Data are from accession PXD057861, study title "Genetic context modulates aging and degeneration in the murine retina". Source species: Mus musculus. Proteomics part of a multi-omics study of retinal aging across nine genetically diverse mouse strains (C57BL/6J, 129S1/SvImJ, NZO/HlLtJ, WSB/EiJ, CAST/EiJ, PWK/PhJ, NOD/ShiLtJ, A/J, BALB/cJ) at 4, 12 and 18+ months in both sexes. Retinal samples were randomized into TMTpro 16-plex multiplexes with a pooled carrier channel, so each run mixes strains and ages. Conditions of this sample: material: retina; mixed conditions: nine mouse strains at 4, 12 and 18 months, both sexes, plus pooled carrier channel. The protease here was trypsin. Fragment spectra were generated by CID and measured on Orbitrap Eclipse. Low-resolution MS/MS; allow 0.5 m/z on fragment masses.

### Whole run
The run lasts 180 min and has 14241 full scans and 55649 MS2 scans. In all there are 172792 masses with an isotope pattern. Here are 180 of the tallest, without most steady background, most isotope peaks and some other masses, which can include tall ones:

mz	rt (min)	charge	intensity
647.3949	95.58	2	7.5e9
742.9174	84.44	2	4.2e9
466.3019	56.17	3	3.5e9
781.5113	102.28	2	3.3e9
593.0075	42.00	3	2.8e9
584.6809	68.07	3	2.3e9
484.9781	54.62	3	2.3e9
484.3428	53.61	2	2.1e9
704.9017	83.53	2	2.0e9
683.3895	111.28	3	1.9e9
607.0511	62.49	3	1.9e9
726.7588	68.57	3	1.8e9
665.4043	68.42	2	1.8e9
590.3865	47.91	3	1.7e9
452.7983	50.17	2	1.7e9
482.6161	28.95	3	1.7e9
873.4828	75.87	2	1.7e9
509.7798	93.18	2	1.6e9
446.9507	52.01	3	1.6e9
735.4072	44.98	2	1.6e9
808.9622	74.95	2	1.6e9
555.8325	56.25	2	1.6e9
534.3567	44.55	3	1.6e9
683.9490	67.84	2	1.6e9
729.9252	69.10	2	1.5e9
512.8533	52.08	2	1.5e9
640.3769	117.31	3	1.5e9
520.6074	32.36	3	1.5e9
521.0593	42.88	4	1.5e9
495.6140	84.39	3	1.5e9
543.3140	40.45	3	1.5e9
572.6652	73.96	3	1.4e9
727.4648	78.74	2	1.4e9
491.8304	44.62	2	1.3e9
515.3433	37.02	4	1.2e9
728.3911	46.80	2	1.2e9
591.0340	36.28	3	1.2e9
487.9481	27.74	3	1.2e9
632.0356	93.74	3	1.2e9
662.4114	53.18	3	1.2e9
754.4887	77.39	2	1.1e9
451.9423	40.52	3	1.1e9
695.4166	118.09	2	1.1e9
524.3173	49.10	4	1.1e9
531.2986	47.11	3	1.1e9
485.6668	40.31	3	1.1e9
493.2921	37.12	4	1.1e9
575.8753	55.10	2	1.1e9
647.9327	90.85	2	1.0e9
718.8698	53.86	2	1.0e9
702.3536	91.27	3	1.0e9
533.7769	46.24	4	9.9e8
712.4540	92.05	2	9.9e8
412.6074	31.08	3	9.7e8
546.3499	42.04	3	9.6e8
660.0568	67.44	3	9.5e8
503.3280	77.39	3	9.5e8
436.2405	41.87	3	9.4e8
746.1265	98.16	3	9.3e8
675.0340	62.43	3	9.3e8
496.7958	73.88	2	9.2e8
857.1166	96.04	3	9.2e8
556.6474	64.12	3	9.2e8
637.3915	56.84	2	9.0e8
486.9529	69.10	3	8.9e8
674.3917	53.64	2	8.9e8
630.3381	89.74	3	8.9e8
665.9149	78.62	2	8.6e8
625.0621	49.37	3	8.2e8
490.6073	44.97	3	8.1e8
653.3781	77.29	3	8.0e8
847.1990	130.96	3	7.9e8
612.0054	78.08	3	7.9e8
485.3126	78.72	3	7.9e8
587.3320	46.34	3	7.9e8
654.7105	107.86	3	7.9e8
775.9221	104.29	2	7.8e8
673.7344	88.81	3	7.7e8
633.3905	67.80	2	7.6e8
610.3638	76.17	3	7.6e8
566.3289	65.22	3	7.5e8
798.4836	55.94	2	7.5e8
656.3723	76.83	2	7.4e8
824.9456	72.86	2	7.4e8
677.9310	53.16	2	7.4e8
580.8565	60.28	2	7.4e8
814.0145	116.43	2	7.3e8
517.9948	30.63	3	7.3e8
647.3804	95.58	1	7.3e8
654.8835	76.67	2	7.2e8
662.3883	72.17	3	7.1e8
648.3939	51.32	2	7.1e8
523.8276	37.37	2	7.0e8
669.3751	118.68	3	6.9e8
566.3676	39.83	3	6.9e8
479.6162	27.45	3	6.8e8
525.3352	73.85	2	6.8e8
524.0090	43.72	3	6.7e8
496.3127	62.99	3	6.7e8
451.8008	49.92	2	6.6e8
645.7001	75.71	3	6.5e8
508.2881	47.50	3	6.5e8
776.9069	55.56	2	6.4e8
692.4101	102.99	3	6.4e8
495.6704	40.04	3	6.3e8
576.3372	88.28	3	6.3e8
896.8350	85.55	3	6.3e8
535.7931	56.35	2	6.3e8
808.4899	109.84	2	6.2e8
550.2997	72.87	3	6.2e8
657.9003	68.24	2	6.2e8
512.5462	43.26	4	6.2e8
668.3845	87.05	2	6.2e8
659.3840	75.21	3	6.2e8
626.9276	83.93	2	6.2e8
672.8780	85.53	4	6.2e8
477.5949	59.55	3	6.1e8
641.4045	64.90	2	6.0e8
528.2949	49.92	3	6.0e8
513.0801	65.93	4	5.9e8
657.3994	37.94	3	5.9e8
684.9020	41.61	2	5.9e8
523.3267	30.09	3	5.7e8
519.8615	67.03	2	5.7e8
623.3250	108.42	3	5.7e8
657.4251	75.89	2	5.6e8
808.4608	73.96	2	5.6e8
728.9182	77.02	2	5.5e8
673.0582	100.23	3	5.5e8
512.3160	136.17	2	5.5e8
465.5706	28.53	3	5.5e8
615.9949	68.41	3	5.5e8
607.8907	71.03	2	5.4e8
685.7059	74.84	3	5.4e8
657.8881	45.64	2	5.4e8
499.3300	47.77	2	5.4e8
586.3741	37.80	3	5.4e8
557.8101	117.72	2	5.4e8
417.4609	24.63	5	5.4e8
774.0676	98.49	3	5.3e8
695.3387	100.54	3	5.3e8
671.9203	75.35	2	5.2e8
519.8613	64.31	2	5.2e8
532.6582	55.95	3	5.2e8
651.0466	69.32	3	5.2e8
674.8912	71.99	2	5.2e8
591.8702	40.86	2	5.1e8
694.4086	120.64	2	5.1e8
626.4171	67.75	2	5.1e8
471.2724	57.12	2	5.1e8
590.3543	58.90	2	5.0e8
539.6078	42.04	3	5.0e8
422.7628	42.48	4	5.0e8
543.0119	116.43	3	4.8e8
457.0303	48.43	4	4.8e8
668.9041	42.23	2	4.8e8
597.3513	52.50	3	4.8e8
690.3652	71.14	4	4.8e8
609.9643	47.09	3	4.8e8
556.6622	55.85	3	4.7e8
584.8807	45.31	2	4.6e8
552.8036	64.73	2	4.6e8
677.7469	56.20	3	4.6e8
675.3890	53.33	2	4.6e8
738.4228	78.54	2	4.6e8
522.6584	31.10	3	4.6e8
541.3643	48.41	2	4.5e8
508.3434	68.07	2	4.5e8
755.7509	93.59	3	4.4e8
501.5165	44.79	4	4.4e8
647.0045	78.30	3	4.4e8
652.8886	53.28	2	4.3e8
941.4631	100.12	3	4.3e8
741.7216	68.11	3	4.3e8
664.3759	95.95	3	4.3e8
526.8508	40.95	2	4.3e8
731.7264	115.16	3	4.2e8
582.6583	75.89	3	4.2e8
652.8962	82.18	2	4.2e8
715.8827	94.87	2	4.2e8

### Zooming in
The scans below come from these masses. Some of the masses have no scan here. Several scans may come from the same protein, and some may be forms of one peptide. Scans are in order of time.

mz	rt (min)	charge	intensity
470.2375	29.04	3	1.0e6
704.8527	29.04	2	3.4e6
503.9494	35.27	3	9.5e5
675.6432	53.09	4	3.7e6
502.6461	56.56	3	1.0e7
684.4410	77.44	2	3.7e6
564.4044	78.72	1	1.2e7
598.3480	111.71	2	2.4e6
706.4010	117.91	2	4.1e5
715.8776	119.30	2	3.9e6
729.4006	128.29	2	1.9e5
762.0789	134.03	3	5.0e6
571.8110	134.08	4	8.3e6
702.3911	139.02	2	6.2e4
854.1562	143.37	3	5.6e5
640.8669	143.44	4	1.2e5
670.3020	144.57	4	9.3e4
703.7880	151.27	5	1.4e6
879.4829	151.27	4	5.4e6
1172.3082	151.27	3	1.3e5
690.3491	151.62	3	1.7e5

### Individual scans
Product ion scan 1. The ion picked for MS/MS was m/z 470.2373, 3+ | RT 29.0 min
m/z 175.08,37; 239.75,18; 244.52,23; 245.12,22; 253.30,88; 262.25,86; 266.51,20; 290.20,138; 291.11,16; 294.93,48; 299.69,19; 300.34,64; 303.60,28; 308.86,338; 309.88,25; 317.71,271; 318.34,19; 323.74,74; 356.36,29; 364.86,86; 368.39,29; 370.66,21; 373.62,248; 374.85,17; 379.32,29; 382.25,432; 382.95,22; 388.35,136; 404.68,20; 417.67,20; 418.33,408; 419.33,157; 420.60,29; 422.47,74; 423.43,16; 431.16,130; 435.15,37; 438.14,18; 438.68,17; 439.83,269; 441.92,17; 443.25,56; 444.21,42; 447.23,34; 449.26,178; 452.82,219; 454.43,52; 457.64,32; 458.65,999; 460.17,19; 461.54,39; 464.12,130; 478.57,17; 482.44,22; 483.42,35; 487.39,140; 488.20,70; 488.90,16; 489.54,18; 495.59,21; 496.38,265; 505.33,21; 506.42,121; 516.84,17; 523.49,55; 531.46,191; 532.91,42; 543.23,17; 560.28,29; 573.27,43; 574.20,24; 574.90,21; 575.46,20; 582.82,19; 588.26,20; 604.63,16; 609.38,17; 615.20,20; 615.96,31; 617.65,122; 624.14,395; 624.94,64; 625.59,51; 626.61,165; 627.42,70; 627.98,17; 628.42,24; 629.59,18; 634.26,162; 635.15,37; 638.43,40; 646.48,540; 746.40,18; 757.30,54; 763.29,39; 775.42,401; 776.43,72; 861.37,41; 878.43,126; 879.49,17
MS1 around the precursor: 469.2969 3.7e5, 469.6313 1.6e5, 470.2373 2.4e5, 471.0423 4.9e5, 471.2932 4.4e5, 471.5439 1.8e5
Explained peaks: y1 +R (175.08) | y2 +D (290.20) | y3 +Q (418.33) | y4 +L (531.46) | y5 +D (646.48) | y5++ (323.74) | y6 +E (775.42) | y6++ (388.35) | b2 +[TMTpro]-NS (506.42) | b3 +Q (634.26) | b4++ +E (382.25) | b5 +D (878.43) | b5++ (439.83) | b3 isotope (635.15) | y6 isotope (776.43) | b5 isotope (879.49)
Suggested sequence: [TMTpro]-NSQEDLQDR, 0.99
Protein: Transcription elongation factor A protein-like 5 (Tceal5, Q8CCT4) (or a close relative)

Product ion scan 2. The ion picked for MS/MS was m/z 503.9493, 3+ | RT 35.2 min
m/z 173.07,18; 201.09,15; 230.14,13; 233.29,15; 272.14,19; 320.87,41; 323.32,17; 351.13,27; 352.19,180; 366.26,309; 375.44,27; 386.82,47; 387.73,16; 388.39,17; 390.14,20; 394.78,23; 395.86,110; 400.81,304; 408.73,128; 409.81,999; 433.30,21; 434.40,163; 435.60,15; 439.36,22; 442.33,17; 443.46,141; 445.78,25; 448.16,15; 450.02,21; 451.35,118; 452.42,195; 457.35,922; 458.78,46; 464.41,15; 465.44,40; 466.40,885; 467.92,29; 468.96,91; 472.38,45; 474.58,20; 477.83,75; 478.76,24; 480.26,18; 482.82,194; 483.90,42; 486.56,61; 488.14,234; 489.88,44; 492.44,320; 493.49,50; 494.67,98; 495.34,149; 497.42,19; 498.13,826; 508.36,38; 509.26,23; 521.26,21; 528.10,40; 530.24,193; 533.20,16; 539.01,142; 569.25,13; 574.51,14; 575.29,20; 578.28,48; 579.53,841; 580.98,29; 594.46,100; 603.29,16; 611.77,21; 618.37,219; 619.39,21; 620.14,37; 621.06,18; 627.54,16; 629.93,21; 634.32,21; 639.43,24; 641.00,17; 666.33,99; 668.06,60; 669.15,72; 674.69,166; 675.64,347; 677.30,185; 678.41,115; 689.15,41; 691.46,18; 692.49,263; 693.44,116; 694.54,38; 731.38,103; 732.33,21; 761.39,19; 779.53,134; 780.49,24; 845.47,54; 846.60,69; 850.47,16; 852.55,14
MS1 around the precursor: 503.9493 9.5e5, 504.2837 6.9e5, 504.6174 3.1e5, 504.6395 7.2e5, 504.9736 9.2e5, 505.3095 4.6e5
Explained peaks: y1 +K[TMTpro] (451.35) | y2 +G (508.36) | y3 +A (579.53) | y4 +L (692.49) | y5 +S (779.53) | y6++ +H (458.78) | y7++ +C[Carbamidomethyl] (539.01) | b2 +[TMTpro]-EC[Carbamidomethyl] (594.46) | b3 +H (731.38) | b3++ (366.26) | b4++ +S (409.81) | b5++ +L (466.40) | b7++ +AG (530.24) | y1-H2O (433.30) | b4-H2O++ (400.81) | b5-H2O++ (457.35) | b1 or y1-NH3 (434.40) | precursor-H2O+++ (498.13) | y4 isotope (693.44) | b3 isotope (732.33) | y5 isotope (780.49)
Suggested sequence: [TMTpro]-EC[Carbamidomethyl]HSLAGK[TMTpro], 0.99
Protein: Putative nucleotidyltransferase MAB21L1 (Mab21l1, O70299)

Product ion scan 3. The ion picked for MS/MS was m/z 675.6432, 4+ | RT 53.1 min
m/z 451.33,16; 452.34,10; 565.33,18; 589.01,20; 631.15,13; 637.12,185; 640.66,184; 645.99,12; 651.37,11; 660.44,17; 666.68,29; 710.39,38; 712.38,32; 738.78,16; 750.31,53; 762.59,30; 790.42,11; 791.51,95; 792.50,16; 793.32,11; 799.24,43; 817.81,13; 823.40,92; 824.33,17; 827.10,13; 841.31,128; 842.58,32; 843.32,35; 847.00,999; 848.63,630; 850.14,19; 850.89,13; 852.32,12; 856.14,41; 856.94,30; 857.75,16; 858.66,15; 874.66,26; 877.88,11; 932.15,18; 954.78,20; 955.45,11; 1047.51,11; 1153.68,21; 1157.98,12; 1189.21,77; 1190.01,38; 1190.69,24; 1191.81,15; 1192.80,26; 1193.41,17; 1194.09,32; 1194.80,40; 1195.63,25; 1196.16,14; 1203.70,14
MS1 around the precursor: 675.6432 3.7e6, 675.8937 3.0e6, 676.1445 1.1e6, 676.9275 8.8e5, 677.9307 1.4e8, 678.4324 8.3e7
Explained peaks: y4 (791.51) | y6++ +GK[TMTpro] (640.66) | y8++ +NE (762.59) | b4++ (589.01) | b6++ +NE (710.39) | b8+++ or b5-H2O++ (637.12) | y4 isotope (792.50)
Suggested sequence: [TMTpro]-FYK[TMTpro]ENEGK[TMTpro]PENK[TMTpro], 0.99
Protein: Transcription elongation factor A protein-like 5 (Tceal5, Q8CCT4)

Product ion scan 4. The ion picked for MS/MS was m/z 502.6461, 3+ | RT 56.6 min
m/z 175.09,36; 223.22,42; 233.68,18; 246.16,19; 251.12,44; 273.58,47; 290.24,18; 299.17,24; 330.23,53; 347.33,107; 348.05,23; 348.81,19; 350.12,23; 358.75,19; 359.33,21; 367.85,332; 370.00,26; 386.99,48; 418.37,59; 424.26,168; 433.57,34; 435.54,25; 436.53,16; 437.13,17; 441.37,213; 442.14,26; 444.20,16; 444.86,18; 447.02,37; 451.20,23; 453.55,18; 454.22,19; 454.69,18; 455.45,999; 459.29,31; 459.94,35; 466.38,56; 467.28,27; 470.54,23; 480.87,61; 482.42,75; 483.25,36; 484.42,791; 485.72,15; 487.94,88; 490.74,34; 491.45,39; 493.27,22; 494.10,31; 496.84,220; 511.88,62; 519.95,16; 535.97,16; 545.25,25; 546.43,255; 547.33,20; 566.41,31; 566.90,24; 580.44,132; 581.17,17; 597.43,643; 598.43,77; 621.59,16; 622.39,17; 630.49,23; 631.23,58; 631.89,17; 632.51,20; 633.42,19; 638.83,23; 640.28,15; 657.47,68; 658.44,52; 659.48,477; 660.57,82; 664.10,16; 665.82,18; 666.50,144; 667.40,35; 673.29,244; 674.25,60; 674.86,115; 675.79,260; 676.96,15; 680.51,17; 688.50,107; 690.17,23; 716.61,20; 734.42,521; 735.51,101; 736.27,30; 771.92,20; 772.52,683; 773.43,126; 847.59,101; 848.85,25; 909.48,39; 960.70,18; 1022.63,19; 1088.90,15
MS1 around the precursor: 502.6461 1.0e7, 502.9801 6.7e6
Explained peaks: y3 +TAR (347.33) | y4 +H (484.42) | y5 +I (597.43) | y6 +H (734.42) | y6++ (367.85) | y7 +L (847.59) | y7++ (424.26) | y8++ +I (480.87) | b1 +[TMTpro]-L (418.37) | b2 +Q (546.43) | b3 +I (659.48) | b4 +L (772.52) | b5++ +H (455.45) | b6++ +I (511.88) | b9++ +HTA (666.50) | y4-H2O (466.38) | b7++ or y5-NH3 (580.44) | precursor-H2O+++ (496.84) | b2 isotope (547.33) | y5 isotope (598.43) | b3 isotope (660.57) | y6 isotope (735.51) | b4 isotope (773.43)
Suggested sequence: [TMTpro]-LQILHIHTAR, 0.99
Protein: Vesicle-fusing ATPase (Nsf, P46460)

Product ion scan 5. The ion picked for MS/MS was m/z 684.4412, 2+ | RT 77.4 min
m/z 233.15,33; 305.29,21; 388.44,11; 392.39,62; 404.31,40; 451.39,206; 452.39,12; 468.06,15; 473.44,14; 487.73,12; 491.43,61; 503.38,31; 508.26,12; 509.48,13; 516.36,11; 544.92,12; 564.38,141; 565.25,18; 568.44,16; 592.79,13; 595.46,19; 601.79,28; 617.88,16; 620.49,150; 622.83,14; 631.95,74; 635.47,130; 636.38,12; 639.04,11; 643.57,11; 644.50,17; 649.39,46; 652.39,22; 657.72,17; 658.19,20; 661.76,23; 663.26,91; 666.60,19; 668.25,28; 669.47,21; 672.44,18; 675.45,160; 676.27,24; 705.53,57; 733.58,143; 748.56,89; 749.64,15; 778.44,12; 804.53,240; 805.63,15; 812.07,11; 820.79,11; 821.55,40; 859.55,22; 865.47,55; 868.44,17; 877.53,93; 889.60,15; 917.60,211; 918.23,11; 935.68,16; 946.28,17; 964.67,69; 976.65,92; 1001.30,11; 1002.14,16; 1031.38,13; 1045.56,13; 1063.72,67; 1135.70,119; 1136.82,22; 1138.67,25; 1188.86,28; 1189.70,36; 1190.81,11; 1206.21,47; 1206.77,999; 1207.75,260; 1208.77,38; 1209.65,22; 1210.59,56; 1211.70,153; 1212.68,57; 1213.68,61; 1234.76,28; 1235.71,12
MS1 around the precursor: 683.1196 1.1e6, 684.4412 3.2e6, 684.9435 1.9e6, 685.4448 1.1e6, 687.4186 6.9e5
Explained peaks: y1 +K[TMTpro] (451.39) | y2 +L (564.38) | y5 +SDV (865.47) | y6 +V (964.67) | b1 +[TMTpro]-V (404.31) | b2 +V (503.38) | b4 +SD (705.53) | b5 +V (804.53) | b6 +L (917.60) | precursor-H2O++ (675.45) | y1 isotope (452.39) | y2 isotope (565.25) | b5 isotope (805.63)
Suggested sequence: [TMTpro]-VVSDVLK[TMTpro], 0.99
Protein: Putative nucleotidyltransferase MAB21L1 (Mab21l1, O70299) (or a close relative)

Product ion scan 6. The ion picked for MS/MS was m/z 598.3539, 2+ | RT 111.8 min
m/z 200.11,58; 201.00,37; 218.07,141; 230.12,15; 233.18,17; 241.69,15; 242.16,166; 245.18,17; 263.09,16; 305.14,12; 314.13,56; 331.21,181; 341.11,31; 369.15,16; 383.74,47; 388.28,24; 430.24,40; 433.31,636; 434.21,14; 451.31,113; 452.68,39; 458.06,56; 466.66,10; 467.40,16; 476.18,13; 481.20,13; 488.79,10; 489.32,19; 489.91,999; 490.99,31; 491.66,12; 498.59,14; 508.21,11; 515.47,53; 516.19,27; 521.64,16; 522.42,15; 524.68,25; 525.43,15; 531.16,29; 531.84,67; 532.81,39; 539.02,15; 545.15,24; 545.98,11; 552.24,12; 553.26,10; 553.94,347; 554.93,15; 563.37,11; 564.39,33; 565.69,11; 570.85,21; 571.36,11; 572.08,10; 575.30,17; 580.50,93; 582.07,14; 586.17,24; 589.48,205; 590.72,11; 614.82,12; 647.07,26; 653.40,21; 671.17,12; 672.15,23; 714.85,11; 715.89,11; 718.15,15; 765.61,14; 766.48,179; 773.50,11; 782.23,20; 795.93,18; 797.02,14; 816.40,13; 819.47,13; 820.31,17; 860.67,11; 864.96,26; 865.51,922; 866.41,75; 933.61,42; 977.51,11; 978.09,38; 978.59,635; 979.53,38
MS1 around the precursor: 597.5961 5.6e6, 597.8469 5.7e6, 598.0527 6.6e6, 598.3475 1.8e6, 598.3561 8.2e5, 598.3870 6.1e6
Explained peaks: y2 +QA (218.07) | y3 +L (331.21) | y4 +V (430.24) | b3 +[TMTpro]-FSN (653.40) | b4 +L (766.48) | b5 +V (865.51) | b6 +L (978.59) | y2-H2O (200.11) | y3-NH3 (314.13) | precursor-H2O++ (589.48) | b5 isotope (866.41) | b6 isotope (979.53)
Suggested sequence: [TMTpro]-FSNLVLQA, 0.99
Protein: Vesicle-fusing ATPase (Nsf, P46460)

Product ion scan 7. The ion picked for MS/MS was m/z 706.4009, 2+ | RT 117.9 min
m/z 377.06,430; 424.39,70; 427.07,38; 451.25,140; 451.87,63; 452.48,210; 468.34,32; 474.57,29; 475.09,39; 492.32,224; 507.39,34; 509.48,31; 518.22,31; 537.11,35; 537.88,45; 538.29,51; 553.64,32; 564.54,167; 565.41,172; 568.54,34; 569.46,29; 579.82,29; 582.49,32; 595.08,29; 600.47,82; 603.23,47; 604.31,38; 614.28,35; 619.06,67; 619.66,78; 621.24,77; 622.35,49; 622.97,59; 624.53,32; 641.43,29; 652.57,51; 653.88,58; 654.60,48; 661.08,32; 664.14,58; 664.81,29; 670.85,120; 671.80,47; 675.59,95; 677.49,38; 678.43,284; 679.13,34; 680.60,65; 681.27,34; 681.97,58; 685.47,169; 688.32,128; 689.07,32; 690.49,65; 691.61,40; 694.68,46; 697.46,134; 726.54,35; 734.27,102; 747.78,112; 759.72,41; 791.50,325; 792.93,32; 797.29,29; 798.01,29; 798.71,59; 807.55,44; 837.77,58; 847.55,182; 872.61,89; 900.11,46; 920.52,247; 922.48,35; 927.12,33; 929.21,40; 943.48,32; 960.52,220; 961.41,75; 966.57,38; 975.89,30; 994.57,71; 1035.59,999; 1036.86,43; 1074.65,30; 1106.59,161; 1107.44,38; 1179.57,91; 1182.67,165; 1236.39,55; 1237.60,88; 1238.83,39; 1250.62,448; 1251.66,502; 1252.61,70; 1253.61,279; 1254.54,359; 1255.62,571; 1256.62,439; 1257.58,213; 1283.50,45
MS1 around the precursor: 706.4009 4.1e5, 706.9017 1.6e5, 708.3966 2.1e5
Explained peaks: y3 +AMR (377.06) | y4 +D (492.32) | y5 +E (621.24) | y6 +L (734.27) | y7 +L (847.55) | y8 +L (960.52) | b2 +[TMTpro]-FL (565.41) | b3 +L (678.43) | b4 +L (791.50) | b5 +E (920.52) | b6 +D (1035.59) | b7 +A (1106.59) | b8 +M (1237.60) | y5-H2O (603.23) | y8-NH3 (943.48) | precursor-H2O++ (697.46) | y8 isotope (961.41) | b7 isotope (1107.44)
Suggested sequence: [TMTpro]-FLLLEDAMR, 0.99
Protein: BRD4-interacting chromatin-remodeling complex-associated protein-like (Bicral, Q8CHH5)

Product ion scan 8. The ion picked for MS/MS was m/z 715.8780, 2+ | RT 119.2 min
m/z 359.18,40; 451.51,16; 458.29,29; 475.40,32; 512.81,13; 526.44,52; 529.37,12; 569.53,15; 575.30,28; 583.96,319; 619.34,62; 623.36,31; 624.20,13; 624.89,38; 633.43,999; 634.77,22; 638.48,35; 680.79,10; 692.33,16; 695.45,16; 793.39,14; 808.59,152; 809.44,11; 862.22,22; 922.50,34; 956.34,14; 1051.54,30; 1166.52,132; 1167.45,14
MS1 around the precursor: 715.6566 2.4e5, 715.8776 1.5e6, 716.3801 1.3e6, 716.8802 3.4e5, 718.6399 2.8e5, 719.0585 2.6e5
Explained peaks: y5 (623.36) | b2 +[TMTpro]-GL (475.40) | b3 +Y (638.48) | b4 +G (695.45) | b5 +I (808.59) | b6 +N (922.50) | b8 +ED (1166.52) | b2-NH3 (458.29) | y5 isotope (624.20) | b5 isotope (809.44) | b8 isotope (1167.45)
Suggested sequence: [TMTpro]-GLYGINEDVF, 0.99
Protein: L-lactate dehydrogenase A chain (Ldha, P06151)

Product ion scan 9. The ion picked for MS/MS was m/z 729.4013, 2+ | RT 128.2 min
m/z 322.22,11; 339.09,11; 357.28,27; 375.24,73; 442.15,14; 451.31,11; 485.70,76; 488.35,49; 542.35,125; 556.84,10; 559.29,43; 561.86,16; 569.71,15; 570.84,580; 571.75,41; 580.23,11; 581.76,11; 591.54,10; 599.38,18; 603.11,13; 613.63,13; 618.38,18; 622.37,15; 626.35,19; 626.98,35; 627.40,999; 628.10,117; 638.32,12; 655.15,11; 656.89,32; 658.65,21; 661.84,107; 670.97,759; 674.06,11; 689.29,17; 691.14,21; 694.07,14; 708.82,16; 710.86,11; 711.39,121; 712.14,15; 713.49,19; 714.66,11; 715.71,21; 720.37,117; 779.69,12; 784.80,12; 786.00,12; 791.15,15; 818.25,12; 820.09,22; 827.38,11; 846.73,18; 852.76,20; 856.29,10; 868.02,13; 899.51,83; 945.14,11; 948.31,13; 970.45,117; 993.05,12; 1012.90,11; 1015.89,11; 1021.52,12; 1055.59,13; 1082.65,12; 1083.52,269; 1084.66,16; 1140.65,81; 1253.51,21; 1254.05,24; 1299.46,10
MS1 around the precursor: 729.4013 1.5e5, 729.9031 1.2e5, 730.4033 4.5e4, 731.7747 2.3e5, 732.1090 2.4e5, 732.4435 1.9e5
Explained peaks: y4 (375.24) | y5 +I (488.35) | y6 +A (559.29) | b5 (899.51) | b6 +A (970.45) | b7 +I (1083.52) | b8 +G (1140.65) | b9 +L (1253.51) | y4-H2O (357.28) | precursor-H2O++ (720.37) | b7 isotope (1084.66)
Suggested sequence: [TMTpro]-GYTSWAIGLSV, 0.90
Protein: L-lactate dehydrogenase A chain (Ldha, P06151) (or a close relative)

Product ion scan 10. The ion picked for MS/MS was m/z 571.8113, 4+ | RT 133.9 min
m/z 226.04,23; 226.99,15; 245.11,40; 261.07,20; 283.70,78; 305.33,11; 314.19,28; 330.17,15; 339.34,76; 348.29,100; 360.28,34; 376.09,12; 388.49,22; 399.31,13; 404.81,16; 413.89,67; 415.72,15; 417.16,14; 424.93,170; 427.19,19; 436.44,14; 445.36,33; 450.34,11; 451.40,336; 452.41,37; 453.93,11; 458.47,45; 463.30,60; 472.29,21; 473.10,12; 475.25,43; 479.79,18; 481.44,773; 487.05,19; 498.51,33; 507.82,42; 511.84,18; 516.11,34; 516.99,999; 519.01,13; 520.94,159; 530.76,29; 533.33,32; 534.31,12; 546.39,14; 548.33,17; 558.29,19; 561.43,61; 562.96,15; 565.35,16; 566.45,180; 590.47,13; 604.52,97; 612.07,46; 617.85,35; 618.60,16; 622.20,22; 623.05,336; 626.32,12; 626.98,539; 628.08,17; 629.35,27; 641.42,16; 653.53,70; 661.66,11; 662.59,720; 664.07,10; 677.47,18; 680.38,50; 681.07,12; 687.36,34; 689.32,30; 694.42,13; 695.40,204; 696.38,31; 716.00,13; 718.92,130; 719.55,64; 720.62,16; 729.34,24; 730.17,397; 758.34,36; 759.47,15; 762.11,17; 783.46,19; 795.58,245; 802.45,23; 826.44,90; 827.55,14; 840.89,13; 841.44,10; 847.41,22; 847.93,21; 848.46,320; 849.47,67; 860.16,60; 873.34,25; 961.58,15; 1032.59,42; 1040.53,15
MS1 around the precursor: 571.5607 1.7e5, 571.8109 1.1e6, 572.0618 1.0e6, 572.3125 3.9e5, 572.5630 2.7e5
Explained peaks: y1 +K[TMTpro] (451.40) | y2 +D (566.45) | y3 +E (695.40) | y3++ (348.29) | y4 +M (826.44) | y6++ +DV (520.94) | y8++ +LV (626.98) | y9++ +A (662.59) | y10++ +L (718.92) | b2 +[TMTpro]-DL (533.33) | b3 +A (604.52) | b5 +DE (848.46) | b5++ (424.93) | b6++ +L (481.44) | b7 +A (1032.59) | b7++ (516.99) | b9++ +LV (623.05) | b10++ +D (680.38) | b11++ +V (730.17) | b12++ +M (795.58) | b13++ +E (860.16) | y1 isotope (452.41) | b2 isotope (534.31) | y3 isotope (696.38) | y4 isotope (827.55) | b5 isotope (849.47)
Suggested sequence: [TMTpro]-DLADELALVDVMEDK[TMTpro], 0.99
Protein: L-lactate dehydrogenase A chain (Ldha, P06151)

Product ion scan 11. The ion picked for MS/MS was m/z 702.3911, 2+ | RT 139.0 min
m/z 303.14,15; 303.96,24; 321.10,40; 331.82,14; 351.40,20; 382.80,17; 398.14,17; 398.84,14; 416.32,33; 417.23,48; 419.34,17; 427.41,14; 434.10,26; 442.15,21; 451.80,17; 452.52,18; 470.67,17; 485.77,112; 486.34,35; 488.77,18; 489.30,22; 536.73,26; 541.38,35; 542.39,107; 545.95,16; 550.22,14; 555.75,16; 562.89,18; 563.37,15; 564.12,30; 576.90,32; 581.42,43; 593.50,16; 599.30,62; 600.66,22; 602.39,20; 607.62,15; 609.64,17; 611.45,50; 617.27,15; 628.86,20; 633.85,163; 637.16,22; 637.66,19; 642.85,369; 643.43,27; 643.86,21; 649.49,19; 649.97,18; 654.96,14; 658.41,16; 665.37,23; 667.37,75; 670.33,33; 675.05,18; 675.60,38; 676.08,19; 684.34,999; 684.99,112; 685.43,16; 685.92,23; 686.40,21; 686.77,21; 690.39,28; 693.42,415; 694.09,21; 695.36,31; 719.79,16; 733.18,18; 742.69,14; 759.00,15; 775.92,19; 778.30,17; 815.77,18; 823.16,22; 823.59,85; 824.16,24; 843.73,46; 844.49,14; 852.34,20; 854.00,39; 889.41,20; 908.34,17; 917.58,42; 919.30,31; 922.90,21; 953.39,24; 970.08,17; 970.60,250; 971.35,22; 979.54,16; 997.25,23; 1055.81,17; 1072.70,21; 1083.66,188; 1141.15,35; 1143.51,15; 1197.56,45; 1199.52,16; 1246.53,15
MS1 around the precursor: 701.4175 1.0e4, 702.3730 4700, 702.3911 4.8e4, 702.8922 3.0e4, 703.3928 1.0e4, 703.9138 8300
Explained peaks: y3 +NST (321.10) | b5 (970.60) | b6 +L (1083.66) | y4-H2O (416.32) | y4-NH3 (417.23) | b4 or y7 (823.59) | precursor-H2O++ (693.42)
Suggested sequence: [TMTpro]-YIELFLNST, 0.99
Protein: Heterogeneous nuclear ribonucleoprotein F (Hnrnpf, Q9Z2X1)

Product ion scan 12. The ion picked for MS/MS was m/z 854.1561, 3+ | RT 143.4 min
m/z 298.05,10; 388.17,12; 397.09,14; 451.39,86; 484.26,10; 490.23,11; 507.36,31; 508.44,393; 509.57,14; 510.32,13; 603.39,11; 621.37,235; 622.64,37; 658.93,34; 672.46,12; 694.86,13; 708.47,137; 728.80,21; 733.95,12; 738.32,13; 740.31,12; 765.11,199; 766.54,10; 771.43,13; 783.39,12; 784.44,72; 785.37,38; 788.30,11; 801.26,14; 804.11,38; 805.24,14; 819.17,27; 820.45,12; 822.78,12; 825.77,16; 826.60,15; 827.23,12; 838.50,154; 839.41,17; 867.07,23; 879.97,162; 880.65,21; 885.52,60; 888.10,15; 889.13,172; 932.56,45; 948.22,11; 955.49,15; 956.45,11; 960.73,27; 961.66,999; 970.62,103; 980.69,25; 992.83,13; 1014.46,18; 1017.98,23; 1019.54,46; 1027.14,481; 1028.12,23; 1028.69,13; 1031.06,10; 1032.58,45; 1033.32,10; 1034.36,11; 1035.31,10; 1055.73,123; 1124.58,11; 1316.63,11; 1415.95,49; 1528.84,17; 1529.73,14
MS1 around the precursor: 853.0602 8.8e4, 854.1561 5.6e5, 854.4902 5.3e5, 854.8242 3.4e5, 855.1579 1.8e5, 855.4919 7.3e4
Explained peaks: y1 +K[TMTpro] (451.39) | y2 +G (508.44) | y3 +L (621.37) | y4 +Y (784.44) | y5 +T (885.52) | y6 +F (1032.58) | b6 (932.56) | b7 +S (1019.54) | b11 (1415.95) | b11++ (708.47) | b12 +L (1528.84) | b12++ (765.11) | b13++ +F (838.50) | b14++ +T (889.13) | b15++ +Y (970.62) | b16++ +L (1027.14) | b17++ +G (1055.73) | b14-H2O++ (879.97) | b15-H2O++ (961.66) | b16-H2O++ (1017.98) | y2 isotope (509.57) | y4 isotope (785.37) | b12 isotope (1529.73)
Suggested sequence: [TMTpro]-LQSGELSPEAVLFTYLGK[TMTpro], 0.99
Protein: Fatty-acid amide hydrolase 1 (Faah, O08914)

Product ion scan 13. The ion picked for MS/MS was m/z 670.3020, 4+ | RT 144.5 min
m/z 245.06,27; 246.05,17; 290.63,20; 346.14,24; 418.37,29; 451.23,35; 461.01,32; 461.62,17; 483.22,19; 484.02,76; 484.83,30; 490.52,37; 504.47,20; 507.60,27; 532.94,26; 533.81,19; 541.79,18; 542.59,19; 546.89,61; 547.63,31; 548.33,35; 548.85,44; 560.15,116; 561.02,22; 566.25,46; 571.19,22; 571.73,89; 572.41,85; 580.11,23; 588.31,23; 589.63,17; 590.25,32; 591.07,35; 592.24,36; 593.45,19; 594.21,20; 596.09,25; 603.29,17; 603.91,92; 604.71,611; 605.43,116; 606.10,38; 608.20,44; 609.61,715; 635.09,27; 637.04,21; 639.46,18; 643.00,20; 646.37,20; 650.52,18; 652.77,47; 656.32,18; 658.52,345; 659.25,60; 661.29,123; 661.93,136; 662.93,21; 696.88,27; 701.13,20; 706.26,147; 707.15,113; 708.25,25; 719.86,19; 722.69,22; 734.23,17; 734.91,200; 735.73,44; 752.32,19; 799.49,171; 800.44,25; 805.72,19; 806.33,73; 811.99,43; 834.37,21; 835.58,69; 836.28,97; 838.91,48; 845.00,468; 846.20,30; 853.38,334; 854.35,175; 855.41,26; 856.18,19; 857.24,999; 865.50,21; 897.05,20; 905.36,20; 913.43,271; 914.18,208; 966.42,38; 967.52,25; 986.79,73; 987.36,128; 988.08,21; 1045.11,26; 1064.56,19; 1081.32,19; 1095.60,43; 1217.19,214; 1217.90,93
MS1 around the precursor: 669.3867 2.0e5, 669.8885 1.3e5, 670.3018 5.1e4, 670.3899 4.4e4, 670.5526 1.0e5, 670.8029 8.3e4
Explained peaks: y6 (706.26) | y7 +F (853.38) | y8 +L (966.42) | b8++ (603.91) | b9++ +D (661.29) | b10++ +F (734.91) | b11++ +E (799.49) | b12++ +D (857.24) | b13++ +L (913.43) | b14++ +F (987.36) | b18++ (1217.19) | y7-NH3 (836.28) | y7 isotope (854.35) | y8 isotope (967.52)
Suggested sequence: [TMTpro]-AVHADFFNDFEDLFDDDDVQ, 0.99
Protein: COP9 signalosome complex subunit 9 (Cops9, Q3U898)

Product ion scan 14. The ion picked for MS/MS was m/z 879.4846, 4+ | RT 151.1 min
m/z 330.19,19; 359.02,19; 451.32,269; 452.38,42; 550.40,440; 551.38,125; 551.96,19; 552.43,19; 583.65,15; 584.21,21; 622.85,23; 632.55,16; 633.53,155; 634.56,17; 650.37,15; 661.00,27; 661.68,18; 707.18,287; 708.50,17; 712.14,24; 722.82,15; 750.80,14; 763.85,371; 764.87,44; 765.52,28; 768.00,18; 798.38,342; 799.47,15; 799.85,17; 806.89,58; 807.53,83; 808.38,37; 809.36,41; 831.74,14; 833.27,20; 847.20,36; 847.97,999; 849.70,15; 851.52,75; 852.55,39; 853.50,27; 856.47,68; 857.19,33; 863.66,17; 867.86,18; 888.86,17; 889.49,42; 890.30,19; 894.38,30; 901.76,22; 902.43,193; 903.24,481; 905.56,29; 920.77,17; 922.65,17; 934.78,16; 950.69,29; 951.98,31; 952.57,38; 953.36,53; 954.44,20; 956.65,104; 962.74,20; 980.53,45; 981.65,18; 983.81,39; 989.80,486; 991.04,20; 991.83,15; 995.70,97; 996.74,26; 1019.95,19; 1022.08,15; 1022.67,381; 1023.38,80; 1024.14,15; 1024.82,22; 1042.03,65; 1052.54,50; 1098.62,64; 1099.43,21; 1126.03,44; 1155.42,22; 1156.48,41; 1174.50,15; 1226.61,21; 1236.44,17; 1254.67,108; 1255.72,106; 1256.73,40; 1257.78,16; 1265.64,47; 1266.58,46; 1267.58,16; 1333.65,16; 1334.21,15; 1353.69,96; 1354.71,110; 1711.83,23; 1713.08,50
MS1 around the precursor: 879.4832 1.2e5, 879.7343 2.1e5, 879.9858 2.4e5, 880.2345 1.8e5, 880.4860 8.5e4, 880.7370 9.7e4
Explained peaks: y1 +K[TMTpro] (451.32) | y2 +V (550.40) | y5 +SDV (851.52) | y10++ (661.00) | y14++ (902.43) | y15++ +V (951.98) | y16++ +S (995.70) | y22++ (1354.71) | b9 (1265.64) | b9++ (633.53) | b10++ +F (707.18) | b13 +LSV (1711.83) | b13++ (856.47) | y1 isotope (452.38) | y2 isotope (551.38) | y5 isotope (852.55) | b9 isotope (1266.58)
Suggested sequence: [TMTpro]-GLYGINEDVFLSVPC[Carbamidomethyl]ILGQNGISDVVK[TMTpro], 0.99
Protein: L-lactate dehydrogenase A chain (Ldha, P06151)

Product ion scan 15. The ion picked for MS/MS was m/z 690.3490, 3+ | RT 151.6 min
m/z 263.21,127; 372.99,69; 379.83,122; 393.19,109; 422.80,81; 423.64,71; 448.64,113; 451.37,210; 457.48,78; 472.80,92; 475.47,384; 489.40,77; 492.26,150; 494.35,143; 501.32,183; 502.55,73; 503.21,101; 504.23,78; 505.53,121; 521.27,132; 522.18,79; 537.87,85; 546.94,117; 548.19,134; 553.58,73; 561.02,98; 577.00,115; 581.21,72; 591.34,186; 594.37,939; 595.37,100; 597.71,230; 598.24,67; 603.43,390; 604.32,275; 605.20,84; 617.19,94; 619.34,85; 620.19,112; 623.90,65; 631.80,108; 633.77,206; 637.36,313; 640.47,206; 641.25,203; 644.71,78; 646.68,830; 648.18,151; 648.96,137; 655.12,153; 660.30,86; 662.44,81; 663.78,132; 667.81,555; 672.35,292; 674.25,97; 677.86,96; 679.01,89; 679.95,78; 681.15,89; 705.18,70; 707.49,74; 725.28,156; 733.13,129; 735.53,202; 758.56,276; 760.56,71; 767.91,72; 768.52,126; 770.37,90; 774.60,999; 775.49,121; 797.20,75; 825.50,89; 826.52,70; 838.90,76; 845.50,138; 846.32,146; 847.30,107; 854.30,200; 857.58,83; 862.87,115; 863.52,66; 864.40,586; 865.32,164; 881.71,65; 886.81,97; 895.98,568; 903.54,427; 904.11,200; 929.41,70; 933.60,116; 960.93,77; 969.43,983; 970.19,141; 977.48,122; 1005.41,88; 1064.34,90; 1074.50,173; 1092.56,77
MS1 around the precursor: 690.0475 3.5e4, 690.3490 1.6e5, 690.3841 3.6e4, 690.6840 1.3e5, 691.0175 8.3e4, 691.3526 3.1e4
Explained peaks: y3 +NFL (393.19) | y4 +Q (521.27) | y6 +DV (735.53) | y7 +E (864.40) | y8 +I (977.48) | b2 +[TMTpro]-GL (475.47) | b4 +PW (758.56) | b5 +S (845.50) | b7 +C[Carbamidomethyl]S (1092.56) | b7++ (546.94) | b8++ +I (603.43) | b9++ +E (667.81) | b13++ (895.98) | b14++ +F (969.43) | b2-H2O (457.48) | b8-H2O++ (594.37) | y7 isotope (865.32)
Suggested sequence: [TMTpro]-GLPWSC[Carbamidomethyl]SIEDVQNFL, 0.90
Protein: Heterogeneous nuclear ribonucleoprotein F (Hnrnpf, Q9Z2X1)

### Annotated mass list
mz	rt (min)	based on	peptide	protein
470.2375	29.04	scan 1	[TMTpro]-NSQEDLQDR	Tceal5 (or a close relative)
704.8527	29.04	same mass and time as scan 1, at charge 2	[TMTpro]-NSQEDLQDR	Tceal5 (or a close relative)
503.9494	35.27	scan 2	[TMTpro]-EC[Carbamidomethyl]HSLAGK[TMTpro]	Mab21l1
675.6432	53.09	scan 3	[TMTpro]-FYK[TMTpro]ENEGK[TMTpro]PENK[TMTpro]	Tceal5
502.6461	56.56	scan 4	[TMTpro]-LQILHIHTAR	Nsf
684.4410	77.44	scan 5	[TMTpro]-VVSDVLK[TMTpro]	Mab21l1 (or a close relative)
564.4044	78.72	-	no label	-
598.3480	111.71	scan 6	[TMTpro]-FSNLVLQA	Nsf
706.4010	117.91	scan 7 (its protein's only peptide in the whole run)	[TMTpro]-FLLLEDAMR	Bicral (rests on one peptide)
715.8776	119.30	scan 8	[TMTpro]-GLYGINEDVF	Ldha
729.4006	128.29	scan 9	[TMTpro]-GYTSWAIGLSV	Ldha (or a close relative)
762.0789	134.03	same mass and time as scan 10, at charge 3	[TMTpro]-DLADELALVDVMEDK[TMTpro]	Ldha
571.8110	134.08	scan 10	[TMTpro]-DLADELALVDVMEDK[TMTpro]	Ldha
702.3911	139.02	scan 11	[TMTpro]-YIELFLNST	Hnrnpf
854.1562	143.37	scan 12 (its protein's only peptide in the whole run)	[TMTpro]-LQSGELSPEAVLFTYLGK[TMTpro]	Faah (rests on one peptide)
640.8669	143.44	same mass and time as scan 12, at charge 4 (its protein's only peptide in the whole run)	[TMTpro]-LQSGELSPEAVLFTYLGK[TMTpro]	Faah (rests on one peptide)
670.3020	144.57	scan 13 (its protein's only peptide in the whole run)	[TMTpro]-AVHADFFNDFEDLFDDDDVQ	Cops9 (rests on one peptide)
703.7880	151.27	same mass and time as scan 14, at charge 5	[TMTpro]-GLYGINEDVFLSVPC[Carbamidomethyl]ILGQNGISDVVK[TMTpro]	Ldha
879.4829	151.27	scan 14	[TMTpro]-GLYGINEDVFLSVPC[Carbamidomethyl]ILGQNGISDVVK[TMTpro]	Ldha
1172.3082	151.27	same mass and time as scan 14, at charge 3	[TMTpro]-GLYGINEDVFLSVPC[Carbamidomethyl]ILGQNGISDVVK[TMTpro]	Ldha
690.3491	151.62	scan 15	[TMTpro]-GLPWSC[Carbamidomethyl]SIEDVQNFL	Hnrnpf

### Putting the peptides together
- Scans 1 and 3: 2 peptides of Transcription elongation factor A protein-like 5 (Tceal5, Q8CCT4). These scans cover residues 4-15 and 123-131 of its 200 residues. 1 of the peptides could also come from a close relative.
- Scans 2 and 5: 2 peptides of Putative nucleotidyltransferase MAB21L1 (Mab21l1, O70299). These scans cover residues 37-43 and 214-221 of its 359 residues. 1 of the peptides could also come from a close relative.
- Scans 4 and 6: 2 peptides of Vesicle-fusing ATPase (Nsf, P46460). These scans cover residues 404-413 and 618-625 of its 744 residues.
- Scans 8, 9, 10 and 14: 4 peptides of L-lactate dehydrogenase A chain (Ldha, P06151). These scans cover residues 43-57, 246-256 and 279-305 of its 332 residues. 1 of the peptides could also come from a close relative.
- Scans 11 and 15: 2 peptides of Heterogeneous nuclear ribonucleoprotein F (Hnrnpf, Q9Z2X1). These scans cover residues 17-31 and 356-364 of its 415 residues.